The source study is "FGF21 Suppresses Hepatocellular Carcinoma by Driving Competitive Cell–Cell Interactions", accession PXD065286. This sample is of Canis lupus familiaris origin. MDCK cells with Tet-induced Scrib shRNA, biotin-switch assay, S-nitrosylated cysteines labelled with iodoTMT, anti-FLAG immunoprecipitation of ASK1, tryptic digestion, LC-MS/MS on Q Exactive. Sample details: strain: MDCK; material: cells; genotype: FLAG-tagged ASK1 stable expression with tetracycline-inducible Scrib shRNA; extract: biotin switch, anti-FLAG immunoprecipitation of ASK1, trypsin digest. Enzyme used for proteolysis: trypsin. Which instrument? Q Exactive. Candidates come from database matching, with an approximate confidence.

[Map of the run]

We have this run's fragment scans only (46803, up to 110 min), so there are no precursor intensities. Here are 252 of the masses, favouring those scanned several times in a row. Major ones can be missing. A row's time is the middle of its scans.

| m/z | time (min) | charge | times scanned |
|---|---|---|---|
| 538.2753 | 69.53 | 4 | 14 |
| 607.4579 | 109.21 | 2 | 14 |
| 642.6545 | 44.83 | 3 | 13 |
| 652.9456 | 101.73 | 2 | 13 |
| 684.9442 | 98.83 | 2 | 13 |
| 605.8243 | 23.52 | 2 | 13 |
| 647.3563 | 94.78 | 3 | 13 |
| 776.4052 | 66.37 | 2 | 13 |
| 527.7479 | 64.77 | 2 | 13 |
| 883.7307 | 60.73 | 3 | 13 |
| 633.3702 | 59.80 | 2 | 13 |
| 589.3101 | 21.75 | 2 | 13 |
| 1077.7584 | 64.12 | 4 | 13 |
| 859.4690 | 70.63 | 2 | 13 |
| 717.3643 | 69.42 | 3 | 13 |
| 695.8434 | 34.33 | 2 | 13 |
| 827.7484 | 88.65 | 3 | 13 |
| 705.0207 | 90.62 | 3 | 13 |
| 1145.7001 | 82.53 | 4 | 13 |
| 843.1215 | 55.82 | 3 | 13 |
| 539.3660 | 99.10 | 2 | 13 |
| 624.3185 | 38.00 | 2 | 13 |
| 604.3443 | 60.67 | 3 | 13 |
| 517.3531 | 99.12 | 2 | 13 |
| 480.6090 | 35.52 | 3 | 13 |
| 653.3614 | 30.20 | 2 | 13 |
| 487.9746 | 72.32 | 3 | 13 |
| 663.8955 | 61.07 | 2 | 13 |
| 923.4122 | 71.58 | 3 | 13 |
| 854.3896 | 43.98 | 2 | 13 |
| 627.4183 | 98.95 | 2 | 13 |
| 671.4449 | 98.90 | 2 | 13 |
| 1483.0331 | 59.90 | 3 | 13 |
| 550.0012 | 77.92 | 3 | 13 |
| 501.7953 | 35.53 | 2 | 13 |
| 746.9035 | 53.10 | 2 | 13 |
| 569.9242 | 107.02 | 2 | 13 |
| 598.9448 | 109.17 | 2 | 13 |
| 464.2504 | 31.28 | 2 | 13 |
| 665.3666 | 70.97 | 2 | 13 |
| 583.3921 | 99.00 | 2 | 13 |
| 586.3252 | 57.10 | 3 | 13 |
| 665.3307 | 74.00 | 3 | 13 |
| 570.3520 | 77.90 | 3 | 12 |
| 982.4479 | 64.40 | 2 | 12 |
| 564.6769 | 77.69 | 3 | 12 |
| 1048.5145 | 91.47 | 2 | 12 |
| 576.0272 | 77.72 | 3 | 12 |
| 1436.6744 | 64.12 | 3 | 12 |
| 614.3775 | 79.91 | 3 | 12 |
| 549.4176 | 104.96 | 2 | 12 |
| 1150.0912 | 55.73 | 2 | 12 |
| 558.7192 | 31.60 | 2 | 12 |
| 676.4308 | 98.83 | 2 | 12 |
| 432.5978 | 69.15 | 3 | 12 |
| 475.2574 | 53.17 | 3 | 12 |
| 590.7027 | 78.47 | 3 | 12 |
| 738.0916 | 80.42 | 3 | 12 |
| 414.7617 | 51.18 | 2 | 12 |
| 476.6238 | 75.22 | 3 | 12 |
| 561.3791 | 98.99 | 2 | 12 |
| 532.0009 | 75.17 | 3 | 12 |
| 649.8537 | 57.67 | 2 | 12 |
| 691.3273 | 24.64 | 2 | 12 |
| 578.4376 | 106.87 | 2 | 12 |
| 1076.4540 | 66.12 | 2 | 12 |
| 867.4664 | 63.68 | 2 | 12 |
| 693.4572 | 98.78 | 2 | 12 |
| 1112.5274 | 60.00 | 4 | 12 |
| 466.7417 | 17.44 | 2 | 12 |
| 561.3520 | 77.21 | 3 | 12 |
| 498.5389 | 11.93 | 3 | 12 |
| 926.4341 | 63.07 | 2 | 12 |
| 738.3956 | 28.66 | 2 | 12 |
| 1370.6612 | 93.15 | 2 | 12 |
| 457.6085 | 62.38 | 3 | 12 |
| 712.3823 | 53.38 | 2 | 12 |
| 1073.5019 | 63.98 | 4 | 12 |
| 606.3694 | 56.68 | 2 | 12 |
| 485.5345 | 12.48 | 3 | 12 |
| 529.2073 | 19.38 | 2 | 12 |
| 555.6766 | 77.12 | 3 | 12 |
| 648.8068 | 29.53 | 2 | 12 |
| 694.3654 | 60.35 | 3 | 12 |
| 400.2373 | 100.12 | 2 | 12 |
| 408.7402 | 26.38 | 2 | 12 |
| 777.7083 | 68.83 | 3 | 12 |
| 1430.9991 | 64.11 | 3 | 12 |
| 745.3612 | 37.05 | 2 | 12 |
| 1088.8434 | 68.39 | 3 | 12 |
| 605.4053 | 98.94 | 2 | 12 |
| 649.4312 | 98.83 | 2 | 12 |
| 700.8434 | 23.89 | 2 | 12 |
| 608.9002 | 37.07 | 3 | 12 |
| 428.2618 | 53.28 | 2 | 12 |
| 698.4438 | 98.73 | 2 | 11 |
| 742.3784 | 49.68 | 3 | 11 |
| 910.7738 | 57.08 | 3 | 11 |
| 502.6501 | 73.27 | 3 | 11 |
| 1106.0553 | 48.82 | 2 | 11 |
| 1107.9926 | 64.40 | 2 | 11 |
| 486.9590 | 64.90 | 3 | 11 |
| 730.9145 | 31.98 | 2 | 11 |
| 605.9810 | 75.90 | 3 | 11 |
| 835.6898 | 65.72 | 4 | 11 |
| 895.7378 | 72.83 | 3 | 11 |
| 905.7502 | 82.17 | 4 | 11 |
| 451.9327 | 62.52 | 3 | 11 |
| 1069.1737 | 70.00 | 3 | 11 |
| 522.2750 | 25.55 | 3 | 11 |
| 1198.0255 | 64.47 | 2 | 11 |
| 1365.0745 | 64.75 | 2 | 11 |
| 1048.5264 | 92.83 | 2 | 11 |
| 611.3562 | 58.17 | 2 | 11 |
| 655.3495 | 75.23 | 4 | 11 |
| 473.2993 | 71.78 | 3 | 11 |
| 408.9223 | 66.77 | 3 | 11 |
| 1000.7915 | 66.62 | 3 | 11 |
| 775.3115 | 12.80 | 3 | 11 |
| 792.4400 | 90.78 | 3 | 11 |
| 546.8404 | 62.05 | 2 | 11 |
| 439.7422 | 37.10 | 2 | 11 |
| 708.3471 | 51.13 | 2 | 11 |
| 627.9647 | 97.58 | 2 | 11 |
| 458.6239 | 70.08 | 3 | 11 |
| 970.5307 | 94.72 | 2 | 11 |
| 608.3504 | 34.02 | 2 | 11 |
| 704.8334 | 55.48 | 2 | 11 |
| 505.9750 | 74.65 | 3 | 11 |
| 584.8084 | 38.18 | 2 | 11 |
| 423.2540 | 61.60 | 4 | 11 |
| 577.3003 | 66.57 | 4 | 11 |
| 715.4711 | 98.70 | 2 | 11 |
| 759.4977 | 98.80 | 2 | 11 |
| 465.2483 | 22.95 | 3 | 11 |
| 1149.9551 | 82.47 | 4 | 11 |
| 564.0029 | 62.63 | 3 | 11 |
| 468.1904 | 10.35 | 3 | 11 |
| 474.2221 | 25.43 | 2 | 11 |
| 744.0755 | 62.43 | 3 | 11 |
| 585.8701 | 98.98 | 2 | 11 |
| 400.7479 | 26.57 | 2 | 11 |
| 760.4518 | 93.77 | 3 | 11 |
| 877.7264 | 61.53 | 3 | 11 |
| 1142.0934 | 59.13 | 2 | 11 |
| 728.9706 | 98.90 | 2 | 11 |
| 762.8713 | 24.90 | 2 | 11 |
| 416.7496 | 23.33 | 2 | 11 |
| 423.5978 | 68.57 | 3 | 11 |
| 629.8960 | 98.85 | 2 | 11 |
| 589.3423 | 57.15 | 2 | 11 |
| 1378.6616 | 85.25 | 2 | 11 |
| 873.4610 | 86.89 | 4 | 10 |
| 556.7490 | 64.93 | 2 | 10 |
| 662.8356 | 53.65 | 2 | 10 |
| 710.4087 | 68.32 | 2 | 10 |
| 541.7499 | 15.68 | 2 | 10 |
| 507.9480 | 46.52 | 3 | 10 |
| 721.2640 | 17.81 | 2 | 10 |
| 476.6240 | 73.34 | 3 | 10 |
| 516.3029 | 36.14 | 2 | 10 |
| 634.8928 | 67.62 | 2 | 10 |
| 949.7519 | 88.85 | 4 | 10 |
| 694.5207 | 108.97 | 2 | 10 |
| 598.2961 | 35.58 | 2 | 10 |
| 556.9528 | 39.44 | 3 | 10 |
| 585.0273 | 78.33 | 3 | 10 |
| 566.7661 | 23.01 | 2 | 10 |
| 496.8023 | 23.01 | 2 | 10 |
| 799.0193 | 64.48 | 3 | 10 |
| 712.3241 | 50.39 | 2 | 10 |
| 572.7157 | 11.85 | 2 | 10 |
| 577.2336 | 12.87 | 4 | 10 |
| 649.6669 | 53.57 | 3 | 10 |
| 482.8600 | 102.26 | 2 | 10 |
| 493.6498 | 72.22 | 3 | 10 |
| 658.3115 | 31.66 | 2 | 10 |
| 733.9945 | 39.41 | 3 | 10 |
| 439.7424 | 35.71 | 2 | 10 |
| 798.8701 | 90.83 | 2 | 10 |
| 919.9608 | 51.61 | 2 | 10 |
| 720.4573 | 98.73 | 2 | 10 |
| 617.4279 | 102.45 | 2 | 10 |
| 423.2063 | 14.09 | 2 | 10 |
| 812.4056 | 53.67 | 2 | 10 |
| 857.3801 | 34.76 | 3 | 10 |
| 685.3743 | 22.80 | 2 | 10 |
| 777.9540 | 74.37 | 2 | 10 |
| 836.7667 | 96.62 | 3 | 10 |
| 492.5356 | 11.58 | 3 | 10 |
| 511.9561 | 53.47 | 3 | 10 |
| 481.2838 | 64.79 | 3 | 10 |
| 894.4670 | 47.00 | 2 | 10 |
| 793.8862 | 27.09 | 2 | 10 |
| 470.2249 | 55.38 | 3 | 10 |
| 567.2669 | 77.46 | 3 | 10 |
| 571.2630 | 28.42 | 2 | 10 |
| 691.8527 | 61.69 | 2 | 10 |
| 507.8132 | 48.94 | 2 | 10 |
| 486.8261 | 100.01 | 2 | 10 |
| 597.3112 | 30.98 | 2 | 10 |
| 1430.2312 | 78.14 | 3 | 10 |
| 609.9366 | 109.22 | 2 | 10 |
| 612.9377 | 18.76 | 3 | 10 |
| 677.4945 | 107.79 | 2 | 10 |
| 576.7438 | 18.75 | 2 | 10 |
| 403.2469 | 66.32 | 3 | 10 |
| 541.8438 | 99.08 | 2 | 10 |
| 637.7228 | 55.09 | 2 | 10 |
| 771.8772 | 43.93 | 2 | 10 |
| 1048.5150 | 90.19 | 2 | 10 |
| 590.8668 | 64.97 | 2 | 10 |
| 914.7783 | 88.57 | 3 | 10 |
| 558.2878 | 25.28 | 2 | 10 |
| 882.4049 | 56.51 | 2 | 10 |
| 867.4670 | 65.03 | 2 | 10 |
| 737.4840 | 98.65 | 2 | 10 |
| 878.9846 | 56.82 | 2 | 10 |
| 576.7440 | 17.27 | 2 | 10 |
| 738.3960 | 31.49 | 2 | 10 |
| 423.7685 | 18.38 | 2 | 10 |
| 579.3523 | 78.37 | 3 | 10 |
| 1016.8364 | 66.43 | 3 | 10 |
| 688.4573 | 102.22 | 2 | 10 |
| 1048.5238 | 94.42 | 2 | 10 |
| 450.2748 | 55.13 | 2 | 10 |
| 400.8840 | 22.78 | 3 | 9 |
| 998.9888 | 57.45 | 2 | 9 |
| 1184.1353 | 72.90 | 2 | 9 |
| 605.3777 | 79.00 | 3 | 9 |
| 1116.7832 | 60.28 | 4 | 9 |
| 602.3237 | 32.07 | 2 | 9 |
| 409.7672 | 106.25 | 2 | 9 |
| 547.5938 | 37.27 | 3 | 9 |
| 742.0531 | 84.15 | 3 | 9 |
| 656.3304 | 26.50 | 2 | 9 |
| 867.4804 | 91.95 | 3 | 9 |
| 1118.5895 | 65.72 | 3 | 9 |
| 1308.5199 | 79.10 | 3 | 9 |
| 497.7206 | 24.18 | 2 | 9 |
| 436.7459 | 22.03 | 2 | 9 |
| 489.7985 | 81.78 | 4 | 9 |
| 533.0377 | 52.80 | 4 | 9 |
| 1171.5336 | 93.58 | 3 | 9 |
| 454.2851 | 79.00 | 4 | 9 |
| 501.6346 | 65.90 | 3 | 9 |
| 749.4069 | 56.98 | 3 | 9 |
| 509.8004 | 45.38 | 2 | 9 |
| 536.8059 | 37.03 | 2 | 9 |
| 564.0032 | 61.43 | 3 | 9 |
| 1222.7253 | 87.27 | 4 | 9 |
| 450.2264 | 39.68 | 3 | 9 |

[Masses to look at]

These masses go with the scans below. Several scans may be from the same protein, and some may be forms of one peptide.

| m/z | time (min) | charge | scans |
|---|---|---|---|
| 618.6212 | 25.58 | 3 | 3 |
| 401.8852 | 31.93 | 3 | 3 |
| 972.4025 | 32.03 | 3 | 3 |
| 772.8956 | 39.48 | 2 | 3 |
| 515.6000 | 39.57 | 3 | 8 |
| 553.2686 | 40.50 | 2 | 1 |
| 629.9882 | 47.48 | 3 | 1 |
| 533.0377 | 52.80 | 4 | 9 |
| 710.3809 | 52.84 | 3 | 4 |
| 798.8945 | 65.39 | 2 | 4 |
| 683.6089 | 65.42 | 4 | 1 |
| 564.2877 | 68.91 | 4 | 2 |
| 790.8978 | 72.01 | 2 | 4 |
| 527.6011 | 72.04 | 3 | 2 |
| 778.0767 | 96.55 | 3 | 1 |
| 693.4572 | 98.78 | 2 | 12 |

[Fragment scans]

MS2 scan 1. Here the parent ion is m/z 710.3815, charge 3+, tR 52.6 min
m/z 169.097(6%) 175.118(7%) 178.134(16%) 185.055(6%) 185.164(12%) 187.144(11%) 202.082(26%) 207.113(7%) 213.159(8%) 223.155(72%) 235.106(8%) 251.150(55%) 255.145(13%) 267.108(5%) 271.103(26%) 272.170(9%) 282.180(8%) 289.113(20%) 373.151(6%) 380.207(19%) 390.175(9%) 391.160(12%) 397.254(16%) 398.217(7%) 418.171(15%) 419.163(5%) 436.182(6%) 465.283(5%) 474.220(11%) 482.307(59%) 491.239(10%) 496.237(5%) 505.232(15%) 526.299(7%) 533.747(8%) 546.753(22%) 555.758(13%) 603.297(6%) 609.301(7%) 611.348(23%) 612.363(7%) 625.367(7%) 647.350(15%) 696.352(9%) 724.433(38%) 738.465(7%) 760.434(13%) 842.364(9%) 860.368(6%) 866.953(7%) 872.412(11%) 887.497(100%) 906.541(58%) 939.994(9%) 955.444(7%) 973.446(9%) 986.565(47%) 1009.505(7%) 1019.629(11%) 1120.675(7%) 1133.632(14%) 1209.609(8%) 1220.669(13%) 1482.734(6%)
Peak annotations:
y3 397.254
y4 526.299
y5 625.367
y6 738.465
y8 906.541
y9 1019.629
y10 1120.675
y17 2+ 939.994
b2 251.150
b3 398.217
b8 872.412
b9 2+ 505.232
b10 2+ 555.758
b13 2+ 696.352
b16 2+ 866.953
b3-H2O 380.207
b9-H2O 2+ 496.237
b10-H2O 2+ 546.753
b11-H2O 2+ 603.297
a2 223.155
int GSG 202.082
int LPA 282.180
int GSGS 289.113
int PALVEH 647.350
Call: HIFWGSGSHTLPALVEHLK
Reliability: very high
Source protein: Transferrin receptor protein 1 (TFRC, Q9GLD3)

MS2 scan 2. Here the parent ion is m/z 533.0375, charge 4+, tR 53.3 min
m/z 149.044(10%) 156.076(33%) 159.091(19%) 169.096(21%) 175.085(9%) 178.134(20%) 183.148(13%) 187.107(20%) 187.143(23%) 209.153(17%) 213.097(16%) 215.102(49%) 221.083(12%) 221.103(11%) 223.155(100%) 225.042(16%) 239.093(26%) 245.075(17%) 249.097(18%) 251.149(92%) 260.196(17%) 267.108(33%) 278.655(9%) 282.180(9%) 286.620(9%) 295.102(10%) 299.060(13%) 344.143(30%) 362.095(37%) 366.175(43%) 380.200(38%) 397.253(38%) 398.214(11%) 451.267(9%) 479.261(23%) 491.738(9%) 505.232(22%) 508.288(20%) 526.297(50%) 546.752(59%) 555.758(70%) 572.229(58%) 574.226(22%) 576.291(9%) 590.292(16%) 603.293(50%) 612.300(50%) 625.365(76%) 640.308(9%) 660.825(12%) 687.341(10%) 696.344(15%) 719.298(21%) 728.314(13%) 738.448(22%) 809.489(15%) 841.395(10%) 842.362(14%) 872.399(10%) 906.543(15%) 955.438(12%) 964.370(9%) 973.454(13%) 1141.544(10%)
Same neutral mass as scan 1, in a different charge state. Recurring here: that scan's b9 2+, b10 2+, b13 2+, y3, y4, y5, y6 and y8.
Peak annotations:
y2 260.196
y3 397.253
y4 526.297
y5 625.365
y6 738.448
y7 809.489
y8 906.543
b2 251.149
b3 398.214
b8 872.399
b9 2+ 505.232
b10 2+ 555.758
b11 2+ 612.300
b12 2+ 660.825
b13 2+ 696.344
y4-H2O 508.288
b10-H2O 2+ 546.752
b11-H2O 2+ 603.293
b13-H2O 2+ 687.341
a2 223.155
int PA 169.096
int EH-H2O 249.097
int EH 267.108
int LPA 282.180
int VEH 366.175
int LVEH 479.261
immonium W 159.091
Call: HIFWGSGSHTLPALVEHLK
Reliability: very high
Source protein: Transferrin receptor protein 1 (TFRC, Q9GLD3)

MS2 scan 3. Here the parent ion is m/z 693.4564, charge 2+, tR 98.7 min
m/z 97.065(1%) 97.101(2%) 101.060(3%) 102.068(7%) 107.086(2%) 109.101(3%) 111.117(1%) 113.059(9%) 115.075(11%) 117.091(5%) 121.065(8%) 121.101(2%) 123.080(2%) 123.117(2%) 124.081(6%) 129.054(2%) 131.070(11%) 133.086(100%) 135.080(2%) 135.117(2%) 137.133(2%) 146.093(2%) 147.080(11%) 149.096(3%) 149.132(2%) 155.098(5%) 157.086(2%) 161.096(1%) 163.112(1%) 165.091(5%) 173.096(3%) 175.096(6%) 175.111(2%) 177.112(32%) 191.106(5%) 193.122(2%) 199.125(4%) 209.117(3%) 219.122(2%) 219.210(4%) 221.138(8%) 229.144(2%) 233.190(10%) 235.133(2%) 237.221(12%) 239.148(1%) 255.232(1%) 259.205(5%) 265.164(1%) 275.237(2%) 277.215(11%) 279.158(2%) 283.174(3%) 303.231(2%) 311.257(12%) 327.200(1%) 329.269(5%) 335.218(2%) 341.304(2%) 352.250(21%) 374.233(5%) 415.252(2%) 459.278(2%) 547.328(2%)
Peak annotations: -
Call: unidentified

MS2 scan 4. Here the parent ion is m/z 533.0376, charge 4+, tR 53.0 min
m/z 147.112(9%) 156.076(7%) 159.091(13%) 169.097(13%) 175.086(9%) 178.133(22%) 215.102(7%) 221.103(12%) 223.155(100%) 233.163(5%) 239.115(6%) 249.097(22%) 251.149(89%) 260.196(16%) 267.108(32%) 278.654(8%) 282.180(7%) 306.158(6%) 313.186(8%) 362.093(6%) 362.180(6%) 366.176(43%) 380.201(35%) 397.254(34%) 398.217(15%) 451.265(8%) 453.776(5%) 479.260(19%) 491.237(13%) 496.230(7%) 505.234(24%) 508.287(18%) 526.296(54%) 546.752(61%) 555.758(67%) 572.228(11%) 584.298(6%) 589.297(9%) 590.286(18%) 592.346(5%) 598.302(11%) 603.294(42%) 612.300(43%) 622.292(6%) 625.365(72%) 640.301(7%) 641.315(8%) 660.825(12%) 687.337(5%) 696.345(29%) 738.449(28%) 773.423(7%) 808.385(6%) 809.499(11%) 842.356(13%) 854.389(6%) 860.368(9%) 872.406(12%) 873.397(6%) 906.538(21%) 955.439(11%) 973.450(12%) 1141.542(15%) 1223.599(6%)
Same precursor as scan 2 and at about the same time. The peaks in common include that scan's b12 2+, b13 2+, y2, y3, y4, y5, y6 and y8.
Peak annotations:
y1 147.112
y2 260.196
y3 397.254
y4 526.296
y5 625.365
y5 2+ 313.186
y6 738.449
y8 906.538
y8 2+ 453.776
y15 2+ 773.423
b2 251.149
b3 398.217
b4 584.298
b5 641.315
b8 872.406
b9 2+ 505.234
b10 2+ 555.758
b11 1223.599
b11 2+ 612.300
b12 2+ 660.825
b13 2+ 696.345
y4-H2O 508.287
b8-H2O 854.389
b9-H2O 2+ 496.230
b10-H2O 2+ 546.752
b11-H2O 2+ 603.294
b13-H2O 2+ 687.337
a2 223.155
int PA 169.097
int HT-H2O 221.103
int HT 239.115
int EH-H2O 249.097
int EH 267.108
int LPA 282.180
int VEH 366.176
int LVEH 479.260
immonium W 159.091
Call: HIFWGSGSHTLPALVEHLK
Reliability: very high
Source protein: Transferrin receptor protein 1 (TFRC, Q9GLD3)

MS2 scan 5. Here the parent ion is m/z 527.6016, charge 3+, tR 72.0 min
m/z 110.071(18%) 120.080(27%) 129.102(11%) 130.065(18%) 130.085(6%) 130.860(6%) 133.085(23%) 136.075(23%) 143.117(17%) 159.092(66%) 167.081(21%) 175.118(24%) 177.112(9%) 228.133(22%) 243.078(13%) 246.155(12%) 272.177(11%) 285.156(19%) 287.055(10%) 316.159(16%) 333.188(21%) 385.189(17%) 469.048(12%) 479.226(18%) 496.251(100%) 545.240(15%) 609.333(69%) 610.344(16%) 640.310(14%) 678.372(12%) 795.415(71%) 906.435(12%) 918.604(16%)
Peak annotations:
y1 175.118
y2 246.155
y3 333.188
y4 496.251
y5 609.333
y6 795.415
b5 545.240
y3-NH3 316.159
y4-NH3 479.226
y7-NH3 906.435
b2-H2O 243.078
b6-H2O 640.310
int LN 228.133
int GLN 285.156
immonium Y 136.075
immonium W 159.092
Call: EMGLNLQWLYSAR
Reliability: very high
Source protein: Transferrin receptor protein 1 (TFRC, Q9GLD3)

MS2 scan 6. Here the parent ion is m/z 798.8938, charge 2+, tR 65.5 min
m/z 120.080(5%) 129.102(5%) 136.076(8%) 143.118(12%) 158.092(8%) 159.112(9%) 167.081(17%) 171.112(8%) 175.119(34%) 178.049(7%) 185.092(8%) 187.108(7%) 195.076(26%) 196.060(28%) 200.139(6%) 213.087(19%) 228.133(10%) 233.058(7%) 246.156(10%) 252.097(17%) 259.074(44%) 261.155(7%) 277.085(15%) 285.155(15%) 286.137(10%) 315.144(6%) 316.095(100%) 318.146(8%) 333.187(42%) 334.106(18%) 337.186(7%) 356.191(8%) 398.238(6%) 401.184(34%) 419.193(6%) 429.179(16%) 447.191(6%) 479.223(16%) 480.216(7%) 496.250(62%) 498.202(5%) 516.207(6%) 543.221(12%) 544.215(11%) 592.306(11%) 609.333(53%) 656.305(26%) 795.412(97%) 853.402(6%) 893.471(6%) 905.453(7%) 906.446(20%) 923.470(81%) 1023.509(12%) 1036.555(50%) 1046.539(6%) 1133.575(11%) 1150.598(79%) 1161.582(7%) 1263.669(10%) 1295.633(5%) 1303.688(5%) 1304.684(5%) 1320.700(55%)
Against scan 5, this peptide measures about 15.99 Da heavier. Recurring here: that scan's y1, y2, y3, y4, y5 and y6.
Peak annotations:
y1 175.119
y2 246.156
y3 333.187
y4 496.250
y5 609.333
y6 795.412
y7 923.470
y8 1036.555
y9 1150.598
y11 1320.700
b2 277.085
b3 334.106
b4 447.191
y1-NH3 158.092
y4-NH3 479.223
y5-NH3 592.306
y7-H2O 905.453
y7-NH3 906.446
y9-NH3 1133.575
y11-NH3 1303.688
b2-CH4SO 213.087
b2-H2O 259.074
b3-H2O 316.095
b4-H2O 429.179
b5-H2O 543.221
b6-H2O 656.305
a4 419.193
int GL-CO 143.118
int GL 171.112
int LN-CO 200.139
int LN 228.133
int GLN 285.155
int QW 315.144
int M[Oxidation]GL 318.146
int NLQ 356.191
int GLNL 398.238
immonium Y 136.076
y11-NH3 isotope 1304.684
Call: EM[Oxidation]GLNLQWLYSAR
Reliability: very high
Source protein: Transferrin receptor protein 1 (TFRC, Q9GLD3)

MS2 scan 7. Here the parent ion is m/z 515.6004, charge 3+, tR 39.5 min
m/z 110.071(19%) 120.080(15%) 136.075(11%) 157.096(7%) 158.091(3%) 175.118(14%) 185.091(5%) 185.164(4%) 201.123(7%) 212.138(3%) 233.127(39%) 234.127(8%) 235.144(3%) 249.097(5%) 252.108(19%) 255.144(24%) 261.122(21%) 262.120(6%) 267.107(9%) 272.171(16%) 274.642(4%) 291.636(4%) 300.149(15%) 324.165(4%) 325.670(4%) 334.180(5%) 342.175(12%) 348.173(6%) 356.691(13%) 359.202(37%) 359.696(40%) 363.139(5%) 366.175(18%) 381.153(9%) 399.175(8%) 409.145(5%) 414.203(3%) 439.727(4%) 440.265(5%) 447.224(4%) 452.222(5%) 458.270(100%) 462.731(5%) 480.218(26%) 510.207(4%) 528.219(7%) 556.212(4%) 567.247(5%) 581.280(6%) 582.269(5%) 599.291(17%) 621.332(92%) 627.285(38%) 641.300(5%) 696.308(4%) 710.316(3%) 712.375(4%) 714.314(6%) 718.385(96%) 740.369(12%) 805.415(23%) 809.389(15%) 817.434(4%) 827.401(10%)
Peak annotations:
y1 175.118
y2 272.171
y3 359.202
y4 458.270
y5 621.332
y6 718.385
y6 2+ 359.696
y7 805.415
b3 366.175
b4 480.218
b5 627.285
b6 740.369
b7 827.401
b7 2+ 414.203
b8 2+ 462.731
y1-NH3 158.091
y2-NH3 255.144
y3-NH3 342.175
b7-H2O 809.389
a2 201.123
a4 452.222
a5 599.291
a6 712.375
int SP-CO 157.096
int SP 185.091
int PY-CO 233.127
int EH-H2O 249.097
int HN 252.108
int PY 261.122
int NF 262.120
int EH 267.107
int HNF 399.175
int SPYV 447.224
int EHNF 528.219
immonium H 110.071
immonium F 120.080
immonium Y 136.075
Call: VEHNFLSPYVSPR
Reliability: very high
Source protein: Transferrin receptor protein 1 (TFRC, Q9GLD3)

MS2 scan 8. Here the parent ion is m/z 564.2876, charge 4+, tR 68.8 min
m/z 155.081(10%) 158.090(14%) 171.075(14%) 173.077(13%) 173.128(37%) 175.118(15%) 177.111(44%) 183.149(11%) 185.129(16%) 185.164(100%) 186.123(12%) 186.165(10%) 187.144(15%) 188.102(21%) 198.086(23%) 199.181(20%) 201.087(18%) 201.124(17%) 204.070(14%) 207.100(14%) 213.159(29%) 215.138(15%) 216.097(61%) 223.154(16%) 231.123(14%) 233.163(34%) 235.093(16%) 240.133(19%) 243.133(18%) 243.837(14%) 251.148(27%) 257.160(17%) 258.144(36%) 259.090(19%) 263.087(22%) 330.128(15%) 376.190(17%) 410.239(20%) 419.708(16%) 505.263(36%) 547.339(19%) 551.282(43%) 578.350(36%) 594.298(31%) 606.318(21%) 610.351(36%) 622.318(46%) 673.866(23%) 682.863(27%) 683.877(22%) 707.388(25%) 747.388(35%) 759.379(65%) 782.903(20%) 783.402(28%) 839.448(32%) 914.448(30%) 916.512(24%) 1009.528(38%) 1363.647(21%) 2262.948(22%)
Peak annotations:
y4 551.282
y5 622.318
y6 759.379
y8 1009.528
y8 2+ 505.263
y11 2+ 682.863
y12 2+ 747.388
y13 2+ 782.903
y14 2+ 839.448
b2 213.159
y2-H2O 257.160
y2-NH3 258.144
y11-H2O 2+ 673.866
b4-H2O 410.239
a2 185.164
int AEE 330.128
a2 isotope 186.165
y13 2+ isotope 783.402
Call: LVNTC[+45.9877]LAEELLHIHAFEQK
Reliability: high
Source protein: BolA-like protein 2 (BOLA2B, A0A8C0PKD3)

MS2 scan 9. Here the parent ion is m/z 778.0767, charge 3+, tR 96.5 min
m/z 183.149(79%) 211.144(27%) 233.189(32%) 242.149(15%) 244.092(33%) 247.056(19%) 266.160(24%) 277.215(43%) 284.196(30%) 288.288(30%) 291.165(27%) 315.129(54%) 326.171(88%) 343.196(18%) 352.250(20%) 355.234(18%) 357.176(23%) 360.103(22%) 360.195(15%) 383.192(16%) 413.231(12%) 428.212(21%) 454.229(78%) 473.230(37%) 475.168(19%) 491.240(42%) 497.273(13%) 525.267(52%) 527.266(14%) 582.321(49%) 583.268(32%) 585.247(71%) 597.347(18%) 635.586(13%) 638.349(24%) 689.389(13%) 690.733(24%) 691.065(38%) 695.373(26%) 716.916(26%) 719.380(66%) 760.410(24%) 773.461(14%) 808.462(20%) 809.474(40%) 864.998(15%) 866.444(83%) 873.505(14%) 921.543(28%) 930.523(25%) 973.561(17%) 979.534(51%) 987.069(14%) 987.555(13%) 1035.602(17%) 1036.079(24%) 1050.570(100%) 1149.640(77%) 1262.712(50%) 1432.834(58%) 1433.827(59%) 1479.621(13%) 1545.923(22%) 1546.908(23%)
Peak annotations:
y3 291.165
y4 454.229
y5 582.321
y6 719.380
y6 2+ 360.195
y7 866.444
y8 979.534
y9 1050.570
y10 1149.640
y11 1262.712
y13 1432.834
y13 2+ 716.916
y14 1545.923
y14 2+ 773.461
y17 2+ 930.523
y18 2+ 987.069
y19 2+ 1035.602
y19 3+ 690.733
b3 360.103
int AIG 242.149
int IGL 284.196
int DQA 315.129
int PLD 326.171
int AIGL 355.234
int LDQ 357.176
int FHK 413.231
int LDQA 428.212
int C[+45.9877]PLD 475.168
int PLDQA 525.267
int PLDQAI 638.349
y19 3+ isotope 691.065
y13 isotope 1433.827
Call: [+42.0106]-AC[+45.9877]PLDQAIGLLVAIFHKYSGK
Reliability: high
Source protein: S100 calcium binding protein A8 (S100A8, A0A8P0PL10)

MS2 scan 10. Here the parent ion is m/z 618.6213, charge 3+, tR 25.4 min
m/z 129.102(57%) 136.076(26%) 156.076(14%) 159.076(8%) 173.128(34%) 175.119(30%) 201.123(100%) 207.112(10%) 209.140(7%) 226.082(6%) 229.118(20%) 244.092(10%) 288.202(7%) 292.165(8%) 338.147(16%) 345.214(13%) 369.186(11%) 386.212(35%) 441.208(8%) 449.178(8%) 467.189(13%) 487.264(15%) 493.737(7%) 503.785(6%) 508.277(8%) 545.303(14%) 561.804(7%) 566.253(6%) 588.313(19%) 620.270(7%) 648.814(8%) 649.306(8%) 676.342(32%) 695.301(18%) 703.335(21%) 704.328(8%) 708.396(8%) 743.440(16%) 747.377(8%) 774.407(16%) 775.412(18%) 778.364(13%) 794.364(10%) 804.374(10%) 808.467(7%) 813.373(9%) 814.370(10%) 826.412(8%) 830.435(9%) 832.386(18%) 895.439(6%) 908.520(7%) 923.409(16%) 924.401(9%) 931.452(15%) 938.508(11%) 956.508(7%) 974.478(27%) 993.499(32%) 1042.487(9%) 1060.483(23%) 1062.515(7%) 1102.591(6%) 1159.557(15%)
Peak annotations:
y1 175.119
y3 386.212
y4 487.264
y5 588.313
y6 703.335
y7 832.386
y8 931.452
y9 1060.483
y10 1159.557
y11 2+ 648.814
y14 2+ 813.373
b2 229.118
b6 695.301
b7 794.364
b8 923.409
y3-NH3 369.186
y7-H2O 814.370
y9-H2O 1042.487
y12-H2O 2+ 704.328
y14-H2O 2+ 804.374
a2 201.123
int AEH 338.147
int EAEH 467.189
Call: DLEAEHVEVEDTTPNR
Reliability: very high
Source protein: BolA-like protein 2 (BOLA2B, A0A8C0PKD3)

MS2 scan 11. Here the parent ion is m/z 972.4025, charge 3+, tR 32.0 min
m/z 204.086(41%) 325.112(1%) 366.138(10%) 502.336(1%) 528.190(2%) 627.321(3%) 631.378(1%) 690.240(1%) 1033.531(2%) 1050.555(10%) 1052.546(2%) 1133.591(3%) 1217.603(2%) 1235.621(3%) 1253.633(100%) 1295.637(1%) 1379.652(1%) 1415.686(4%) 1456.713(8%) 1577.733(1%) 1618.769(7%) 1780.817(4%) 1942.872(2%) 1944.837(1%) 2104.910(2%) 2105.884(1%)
Peak annotations:
y4 502.336
y5 631.378
HexNAc 204.086
HexHexNAc 366.138
Hex2HexNAc 528.190
Y1 2+ 627.321
Y0 1050.555
Y1 1253.633
Y2 1456.713
Y3 1618.769
Y4 1780.817
Y5 1942.872
Call: SAFN[Glycan:HexNAc2Hex9]ETLLR
Reliability: high
Source protein: Transferrin receptor protein 1 (TFRC, Q9GLD3)

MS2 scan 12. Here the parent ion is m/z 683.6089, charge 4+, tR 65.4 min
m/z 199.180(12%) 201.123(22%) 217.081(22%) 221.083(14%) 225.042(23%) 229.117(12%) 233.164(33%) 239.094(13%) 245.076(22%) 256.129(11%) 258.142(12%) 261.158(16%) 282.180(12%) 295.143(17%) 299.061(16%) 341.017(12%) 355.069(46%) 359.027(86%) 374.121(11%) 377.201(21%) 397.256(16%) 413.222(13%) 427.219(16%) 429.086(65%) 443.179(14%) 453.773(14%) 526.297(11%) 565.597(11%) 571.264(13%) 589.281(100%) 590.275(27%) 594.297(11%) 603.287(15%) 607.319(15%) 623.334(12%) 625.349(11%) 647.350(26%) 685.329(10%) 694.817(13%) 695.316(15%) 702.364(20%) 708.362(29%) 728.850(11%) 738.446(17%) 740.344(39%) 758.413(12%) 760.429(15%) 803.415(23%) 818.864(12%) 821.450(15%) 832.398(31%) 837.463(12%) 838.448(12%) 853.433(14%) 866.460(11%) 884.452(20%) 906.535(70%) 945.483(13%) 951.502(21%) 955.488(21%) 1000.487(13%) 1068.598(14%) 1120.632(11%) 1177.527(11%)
Against scan 1, this peptide measures about 602.28 Da heavier. The peaks in common include scan 1's y3, y4 and y8. Shifted by that mass: scan 1's b2 to 853.433 (b7 here).
Peak annotations:
y3 397.256
y4 526.297
y6 738.446
y8 906.535
y8 2+ 453.773
y16 2+ 866.460
b5 603.287
b6 740.344
b7 853.433
b7 2+ 427.219
b12-H2O 2+ 685.329
Call: DSPFRHIFWGSGSHTLPALVEHLK
Reliability: high
Source protein: Transferrin receptor protein 1 (TFRC, Q9GLD3)

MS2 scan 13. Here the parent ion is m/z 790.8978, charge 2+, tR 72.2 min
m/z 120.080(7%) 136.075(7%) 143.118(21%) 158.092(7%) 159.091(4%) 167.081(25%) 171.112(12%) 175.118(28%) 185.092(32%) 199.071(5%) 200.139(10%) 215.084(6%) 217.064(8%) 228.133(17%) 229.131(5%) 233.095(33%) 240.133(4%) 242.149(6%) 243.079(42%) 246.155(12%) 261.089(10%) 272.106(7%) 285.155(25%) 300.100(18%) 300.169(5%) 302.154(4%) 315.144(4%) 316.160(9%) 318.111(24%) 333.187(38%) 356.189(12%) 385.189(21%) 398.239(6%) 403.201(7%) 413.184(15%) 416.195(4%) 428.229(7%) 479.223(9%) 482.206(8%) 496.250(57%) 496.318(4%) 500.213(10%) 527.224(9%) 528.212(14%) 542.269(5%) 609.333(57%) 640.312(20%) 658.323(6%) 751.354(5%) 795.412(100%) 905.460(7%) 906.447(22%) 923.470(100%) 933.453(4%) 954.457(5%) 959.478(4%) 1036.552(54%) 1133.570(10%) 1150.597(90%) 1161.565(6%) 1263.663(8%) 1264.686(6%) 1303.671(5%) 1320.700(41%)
Same neutral mass as scan 5, at another charge and at about the same time. Shared peaks include that scan's y1, y2, y3, y4, y5 and y6.
Peak annotations:
y1 175.118
y2 246.155
y3 333.187
y4 496.250
y5 609.333
y6 795.412
y7 923.470
y8 1036.552
y9 1150.597
y11 1320.700
b2 261.089
b3 318.111
b6 658.323
y1-NH3 158.092
y2-NH3 229.131
y3-NH3 316.160
y4-NH3 479.223
y7-H2O 905.460
y7-NH3 906.447
y9-NH3 1133.570
y11-NH3 1303.671
b2-H2O 243.079
b3-H2O 300.100
b4-H2O 413.184
b5-H2O 527.224
b5-NH3 528.212
b6-H2O 640.312
a2 233.095
int GL-CO 143.118
int GL 171.112
int LN-CO 200.139
int LN 228.133
int LQ 242.149
int GLN 285.155
int WL 300.169
int MGL 302.154
int QW 315.144
int NLQ 356.189
int GLNL 398.239
int MGLN 416.195
int LQW 428.229
int NLQW 542.269
immonium Y 136.075
immonium W 159.091
Call: EMGLNLQWLYSAR
Reliability: very high
Source protein: Transferrin receptor protein 1 (TFRC, Q9GLD3)

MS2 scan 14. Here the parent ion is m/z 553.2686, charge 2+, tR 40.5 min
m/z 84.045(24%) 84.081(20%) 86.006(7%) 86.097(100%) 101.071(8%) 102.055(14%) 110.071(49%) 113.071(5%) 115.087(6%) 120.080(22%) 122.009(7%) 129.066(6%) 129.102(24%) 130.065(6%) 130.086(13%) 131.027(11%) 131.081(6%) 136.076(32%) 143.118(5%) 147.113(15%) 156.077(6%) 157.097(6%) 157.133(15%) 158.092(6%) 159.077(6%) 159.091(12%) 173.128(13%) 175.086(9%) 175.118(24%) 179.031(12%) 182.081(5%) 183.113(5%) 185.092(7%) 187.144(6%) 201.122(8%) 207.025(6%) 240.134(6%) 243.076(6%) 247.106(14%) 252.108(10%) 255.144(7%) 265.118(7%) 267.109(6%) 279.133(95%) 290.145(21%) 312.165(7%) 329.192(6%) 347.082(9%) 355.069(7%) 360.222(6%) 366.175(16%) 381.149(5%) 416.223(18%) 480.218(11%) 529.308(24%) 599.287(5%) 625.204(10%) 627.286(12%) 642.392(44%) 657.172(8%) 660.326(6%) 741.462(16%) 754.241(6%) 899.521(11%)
Against scan 7, this peptide measures about 439.26 Da lighter. Shared peaks include scan 7's b3, b4 and b5. Moved by the same mass: that scan's y5 to 182.081 (y1 here), y6 to 279.133 (y2 here).
Peak annotations:
y1 182.081
y2 279.133
b3 366.175
b4 480.218
b5 627.286
a2 201.122
a5 599.287
int EHN 381.149
immonium E-H2O 84.045
immonium L/I 86.097
immonium E 102.055
immonium H 110.071
immonium F 120.080
immonium Y 136.076
Call: VEHNFLSPY
Reliability: very high
Source protein: Transferrin receptor protein 1 (TFRC, Q9GLD3)

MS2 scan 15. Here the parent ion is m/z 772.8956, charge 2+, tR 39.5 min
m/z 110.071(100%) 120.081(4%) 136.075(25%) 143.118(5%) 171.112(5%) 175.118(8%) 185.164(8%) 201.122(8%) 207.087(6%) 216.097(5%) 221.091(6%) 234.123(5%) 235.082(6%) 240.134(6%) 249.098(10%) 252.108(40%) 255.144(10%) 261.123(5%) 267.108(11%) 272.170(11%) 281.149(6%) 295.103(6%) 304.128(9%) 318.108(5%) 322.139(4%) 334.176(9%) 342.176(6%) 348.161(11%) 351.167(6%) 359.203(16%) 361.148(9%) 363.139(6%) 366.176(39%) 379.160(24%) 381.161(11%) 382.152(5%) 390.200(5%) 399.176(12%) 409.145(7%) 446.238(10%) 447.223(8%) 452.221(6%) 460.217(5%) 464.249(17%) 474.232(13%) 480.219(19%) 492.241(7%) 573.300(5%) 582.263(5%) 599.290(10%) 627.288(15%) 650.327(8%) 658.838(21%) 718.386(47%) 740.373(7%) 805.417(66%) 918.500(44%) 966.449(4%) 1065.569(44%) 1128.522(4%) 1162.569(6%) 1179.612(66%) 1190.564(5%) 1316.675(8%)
Same neutral mass as scan 7, at another charge and at about the same time. Recurring here: that scan's b4, b5, b6, y1, y2, y3, y6 and y7.
Peak annotations:
y1 175.118
y2 272.170
y3 359.203
y6 718.386
y7 805.417
y8 918.500
y9 1065.569
y10 1179.612
y11 1316.675
y11 2+ 658.838
b3 366.176
b4 480.219
b5 627.288
b6 740.373
y2-NH3 255.144
y3-NH3 342.176
y11-NH3 2+ 650.327
b3-H2O 348.161
a2 201.122
a4 452.221
a5 599.290
int EH-H2O 249.098
int HN 252.108
int PY 261.123
int EH 267.108
int HNF 399.176
int SPYV 447.223
immonium H 110.071
immonium F 120.081
immonium Y 136.075
Call: VEHNFLSPYVSPR
Reliability: very high
Source protein: Transferrin receptor protein 1 (TFRC, Q9GLD3)

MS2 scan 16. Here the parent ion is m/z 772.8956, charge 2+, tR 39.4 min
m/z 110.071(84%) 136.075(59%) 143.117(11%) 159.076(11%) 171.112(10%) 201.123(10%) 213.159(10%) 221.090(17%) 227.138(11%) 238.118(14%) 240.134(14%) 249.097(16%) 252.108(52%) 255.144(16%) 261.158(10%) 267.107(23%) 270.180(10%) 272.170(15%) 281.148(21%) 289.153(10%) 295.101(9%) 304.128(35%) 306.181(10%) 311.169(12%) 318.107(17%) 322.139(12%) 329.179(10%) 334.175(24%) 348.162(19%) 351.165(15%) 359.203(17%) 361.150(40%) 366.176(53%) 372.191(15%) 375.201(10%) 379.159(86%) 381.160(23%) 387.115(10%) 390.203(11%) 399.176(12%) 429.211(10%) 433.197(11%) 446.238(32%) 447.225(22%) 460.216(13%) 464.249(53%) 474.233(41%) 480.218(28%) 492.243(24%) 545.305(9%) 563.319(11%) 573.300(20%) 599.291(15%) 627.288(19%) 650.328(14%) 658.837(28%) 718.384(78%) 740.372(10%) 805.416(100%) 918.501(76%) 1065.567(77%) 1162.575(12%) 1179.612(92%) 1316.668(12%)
Same precursor as scan 15 and at about the same time. Shared peaks include that scan's y3, y6, y7, y8, y9, y10, y11 and y11 2+.
Peak annotations:
y2 272.170
y3 359.203
y6 718.384
y7 805.416
y8 918.501
y9 1065.567
y10 1179.612
y11 1316.668
y11 2+ 658.837
b3 366.176
b4 480.218
b5 627.288
b6 740.372
y2-NH3 255.144
y10-NH3 1162.575
y11-NH3 2+ 650.328
b3-H2O 348.162
a2 201.123
a5 599.291
int EH-H2O 249.097
int HN 252.108
int FL 261.158
int EH 267.107
int NFL 375.201
int HNF 399.176
int SPYV 447.225
immonium H 110.071
immonium Y 136.075
Call: VEHNFLSPYVSPR
Reliability: very high
Source protein: Transferrin receptor protein 1 (TFRC, Q9GLD3)

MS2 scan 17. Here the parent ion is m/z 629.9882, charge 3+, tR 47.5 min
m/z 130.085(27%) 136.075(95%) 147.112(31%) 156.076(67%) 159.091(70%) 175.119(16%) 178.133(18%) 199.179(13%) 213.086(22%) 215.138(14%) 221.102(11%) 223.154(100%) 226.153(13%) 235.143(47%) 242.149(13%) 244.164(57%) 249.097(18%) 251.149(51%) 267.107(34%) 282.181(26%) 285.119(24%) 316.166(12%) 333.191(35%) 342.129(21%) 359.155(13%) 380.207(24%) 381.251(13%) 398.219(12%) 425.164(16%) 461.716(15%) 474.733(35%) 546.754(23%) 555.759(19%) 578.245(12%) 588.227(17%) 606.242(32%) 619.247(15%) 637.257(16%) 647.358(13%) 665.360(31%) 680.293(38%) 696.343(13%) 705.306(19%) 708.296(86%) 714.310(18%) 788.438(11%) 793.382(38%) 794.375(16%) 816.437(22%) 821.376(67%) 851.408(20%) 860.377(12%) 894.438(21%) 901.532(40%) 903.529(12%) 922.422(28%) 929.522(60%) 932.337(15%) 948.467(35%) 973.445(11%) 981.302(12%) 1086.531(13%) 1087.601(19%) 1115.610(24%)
Compared with scan 2, this peptide measures about 241.18 Da lighter. The peaks in common include scan 2's b2, b3, b10 2+ and b13 2+. Shifted by that mass: that scan's y3 to 156.076 (y1 here), y4 to 285.119 (y2 here), y8 to 665.360 (y6 here).
Peak annotations:
y1 156.076
y2 285.119
y6 665.360
b2 251.149
b3 398.219
b10 2+ 555.759
b13 2+ 696.343
y2-H2O 267.107
y6-H2O 647.358
b3-H2O 380.207
b10-H2O 2+ 546.754
a2 223.154
int LPA 282.181
int PALV 381.251
immonium W 159.091
Call: HIFWGSGSHTLPALVEH
Reliability: high
Source protein: Transferrin receptor protein 1 (TFRC, Q9GLD3)

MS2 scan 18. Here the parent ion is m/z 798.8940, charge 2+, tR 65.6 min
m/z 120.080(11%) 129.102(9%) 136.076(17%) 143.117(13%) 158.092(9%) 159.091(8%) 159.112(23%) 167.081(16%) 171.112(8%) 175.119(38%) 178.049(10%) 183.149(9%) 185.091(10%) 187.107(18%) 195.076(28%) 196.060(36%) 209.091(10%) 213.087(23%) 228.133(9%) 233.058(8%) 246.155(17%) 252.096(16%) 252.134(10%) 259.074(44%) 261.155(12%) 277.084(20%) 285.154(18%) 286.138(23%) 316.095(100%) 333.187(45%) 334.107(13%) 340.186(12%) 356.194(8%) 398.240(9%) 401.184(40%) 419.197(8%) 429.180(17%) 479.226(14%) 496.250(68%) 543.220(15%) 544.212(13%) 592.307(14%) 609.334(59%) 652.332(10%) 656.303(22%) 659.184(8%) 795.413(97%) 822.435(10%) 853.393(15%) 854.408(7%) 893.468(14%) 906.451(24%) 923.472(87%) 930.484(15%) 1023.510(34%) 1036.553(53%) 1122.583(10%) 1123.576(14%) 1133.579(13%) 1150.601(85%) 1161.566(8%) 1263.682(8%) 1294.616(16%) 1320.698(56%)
Same precursor as scan 6 and at about the same time. Shared peaks include scan 6's y3, y4, y5, y6, y7, y8, y9 and y11.
Peak annotations:
y1 175.119
y2 246.155
y3 333.187
y4 496.250
y5 609.334
y6 795.413
y7 923.472
y8 1036.553
y9 1150.601
y10 1263.682
y11 1320.698
b2 277.084
b3 334.107
y1-NH3 158.092
y4-NH3 479.226
y5-NH3 592.307
y7-NH3 906.451
y9-NH3 1133.579
b2-CH4SO 213.087
b2-H2O 259.074
b3-H2O 316.095
b4-H2O 429.180
b5-H2O 543.220
b5-NH3 544.212
b6-H2O 656.303
int GL-CO 143.117
int GL 171.112
int LN 228.133
int GLN 285.154
int NLQ 356.194
int GLNL 398.240
immonium Y 136.076
immonium W 159.091
Call: EM[Oxidation]GLNLQWLYSAR
Reliability: very high
Source protein: Transferrin receptor protein 1 (TFRC, Q9GLD3)

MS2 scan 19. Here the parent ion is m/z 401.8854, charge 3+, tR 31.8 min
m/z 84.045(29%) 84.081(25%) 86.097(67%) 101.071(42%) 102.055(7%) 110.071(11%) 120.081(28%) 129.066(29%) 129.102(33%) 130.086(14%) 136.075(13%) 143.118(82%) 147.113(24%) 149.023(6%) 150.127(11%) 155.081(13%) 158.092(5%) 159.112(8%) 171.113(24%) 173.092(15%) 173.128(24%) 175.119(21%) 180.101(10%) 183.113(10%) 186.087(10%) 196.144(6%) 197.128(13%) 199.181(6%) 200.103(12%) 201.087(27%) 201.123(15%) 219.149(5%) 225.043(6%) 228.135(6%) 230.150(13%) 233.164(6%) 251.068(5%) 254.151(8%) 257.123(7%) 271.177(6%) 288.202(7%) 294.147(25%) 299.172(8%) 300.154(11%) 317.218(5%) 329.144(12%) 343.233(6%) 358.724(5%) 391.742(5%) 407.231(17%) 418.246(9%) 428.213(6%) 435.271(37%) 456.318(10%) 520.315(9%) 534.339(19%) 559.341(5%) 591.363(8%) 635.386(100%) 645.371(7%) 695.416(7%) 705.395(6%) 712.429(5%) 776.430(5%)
Peak annotations:
y1 147.113
y2 294.147
y3 407.231
y4 520.315
y6 705.395
y7 776.430
b2 129.066
b3 200.103
b4 329.144
b5 428.213
y1-H2O 129.102
y1-NH3 130.086
y2-CH4SO 230.150
y3-CH4SO 343.233
y4-CH4SO 456.318
y7-CH4SO 712.429
a2 101.071
int VAG 228.135
int AGQ 257.123
int GQL 299.172
int AEV 300.154
immonium E-H2O 84.045
immonium K-NH3 84.081
immonium L/I 86.097
immonium E 102.055
Call: GAAEVAGQLIM[Oxidation]K
Reliability: very high
Source protein: Transferrin receptor protein 1 (TFRC, Q9GLD3)

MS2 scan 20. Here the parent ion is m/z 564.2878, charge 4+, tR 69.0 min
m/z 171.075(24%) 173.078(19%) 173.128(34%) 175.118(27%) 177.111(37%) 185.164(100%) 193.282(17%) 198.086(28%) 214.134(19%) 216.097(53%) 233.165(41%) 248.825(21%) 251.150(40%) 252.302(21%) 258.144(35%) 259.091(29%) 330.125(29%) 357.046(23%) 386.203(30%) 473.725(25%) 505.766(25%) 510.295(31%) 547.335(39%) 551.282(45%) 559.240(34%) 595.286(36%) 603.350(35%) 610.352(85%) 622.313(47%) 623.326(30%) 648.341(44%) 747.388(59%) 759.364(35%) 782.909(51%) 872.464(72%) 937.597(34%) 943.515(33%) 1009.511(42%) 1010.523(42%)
Same precursor as scan 8 and at about the same time. Recurring here: scan 8's y4, y5, y6, y8, y12 2+ and y13 2+.
Peak annotations:
y4 551.282
y5 622.313
y6 759.364
y7 872.464
y8 1009.511
y12 2+ 747.388
y13 2+ 782.909
y2-NH3 258.144
y3-H2O 386.203
b5-H2O 559.240
a2 185.164
y8 isotope 1010.523
Call: LVNTC[+45.9877]LAEELLHIHAFEQK
Reliability: high
Source protein: BolA-like protein 2 (BOLA2B, A0A8C0PKD3)

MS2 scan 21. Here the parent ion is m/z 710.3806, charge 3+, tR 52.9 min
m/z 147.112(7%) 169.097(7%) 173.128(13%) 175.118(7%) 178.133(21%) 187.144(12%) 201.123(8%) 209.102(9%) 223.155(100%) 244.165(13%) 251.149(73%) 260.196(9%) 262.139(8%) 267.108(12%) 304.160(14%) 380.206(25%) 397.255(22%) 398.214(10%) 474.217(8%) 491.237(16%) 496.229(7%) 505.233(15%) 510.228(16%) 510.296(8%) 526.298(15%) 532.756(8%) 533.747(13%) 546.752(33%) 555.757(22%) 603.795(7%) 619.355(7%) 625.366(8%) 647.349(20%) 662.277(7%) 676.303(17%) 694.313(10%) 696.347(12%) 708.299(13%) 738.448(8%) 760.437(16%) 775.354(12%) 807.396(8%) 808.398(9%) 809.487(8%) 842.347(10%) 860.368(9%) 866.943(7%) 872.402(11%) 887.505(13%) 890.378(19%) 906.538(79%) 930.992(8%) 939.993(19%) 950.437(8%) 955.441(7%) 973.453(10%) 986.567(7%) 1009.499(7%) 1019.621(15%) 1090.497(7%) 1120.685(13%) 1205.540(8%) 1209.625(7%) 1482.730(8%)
Same neutral mass as scan 2, at another charge and at about the same time. The peaks in common include that scan's b13 2+, y2, y3, y4, y5, y6, y7 and y8.
Peak annotations:
y1 147.112
y2 260.196
y3 397.255
y4 526.298
y5 625.366
y6 738.448
y7 809.487
y8 906.538
y9 1019.621
y17 2+ 939.993
b2 251.149
b3 398.214
b8 872.402
b9 2+ 505.233
b10 2+ 555.757
b13 2+ 696.347
b16 2+ 866.943
y17-H2O 2+ 930.992
b3-H2O 380.206
b9-H2O 2+ 496.229
b10-H2O 2+ 546.752
a2 223.155
int PA 169.097
int EH 267.108
int PALVEH 647.349
Call: HIFWGSGSHTLPALVEHLK
Reliability: very high
Source protein: Transferrin receptor protein 1 (TFRC, Q9GLD3)

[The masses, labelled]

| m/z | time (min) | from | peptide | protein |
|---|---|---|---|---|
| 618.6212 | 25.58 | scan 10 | DLEAEHVEVEDTTPNR | BOLA2B |
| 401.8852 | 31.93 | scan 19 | GAAEVAGQLIM[Oxidation]K | TFRC |
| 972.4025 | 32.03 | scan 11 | SAFN[Glycan:HexNAc2Hex9]ETLLR | TFRC |
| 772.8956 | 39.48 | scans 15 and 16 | VEHNFLSPYVSPR | TFRC |
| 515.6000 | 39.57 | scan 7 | VEHNFLSPYVSPR | TFRC |
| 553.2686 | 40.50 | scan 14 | VEHNFLSPY | TFRC |
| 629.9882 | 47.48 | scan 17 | HIFWGSGSHTLPALVEH | TFRC |
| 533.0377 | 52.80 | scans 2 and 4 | HIFWGSGSHTLPALVEHLK | TFRC |
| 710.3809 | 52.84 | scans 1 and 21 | HIFWGSGSHTLPALVEHLK | TFRC |
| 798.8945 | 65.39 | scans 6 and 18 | EM[Oxidation]GLNLQWLYSAR | TFRC |
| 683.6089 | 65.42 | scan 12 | DSPFRHIFWGSGSHTLPALVEHLK | TFRC |
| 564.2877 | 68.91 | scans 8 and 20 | LVNTC[+45.9877]LAEELLHIHAFEQK | BOLA2B |
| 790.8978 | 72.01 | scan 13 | EMGLNLQWLYSAR | TFRC |
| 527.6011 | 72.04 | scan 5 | EMGLNLQWLYSAR | TFRC |
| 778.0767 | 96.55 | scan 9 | [+42.0106]-AC[+45.9877]PLDQAIGLLVAIFHKYSGK | S100A8 |
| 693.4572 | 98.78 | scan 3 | likely an ethoxylated polymer, in a series 44.026 Da apart in neutral mass | - |

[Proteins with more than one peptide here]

- Scans 1, 2, 4, 5, 6, 7, 11, 12, 13, 14, 15, 16, 17, 18, 19 and 21: 8 peptides of Transferrin receptor protein 1 (TFRC, Q9GLD3). These scans cover residues 599-610, 644-656, 691-727 and 734-742 of its 770 residues.
- Scans 8, 10 and 20: 2 peptides of BolA-like protein 2 (BOLA2B, A0A8C0PKD3). These scans cover residues 74-89 and 114-132 of its 145 residues.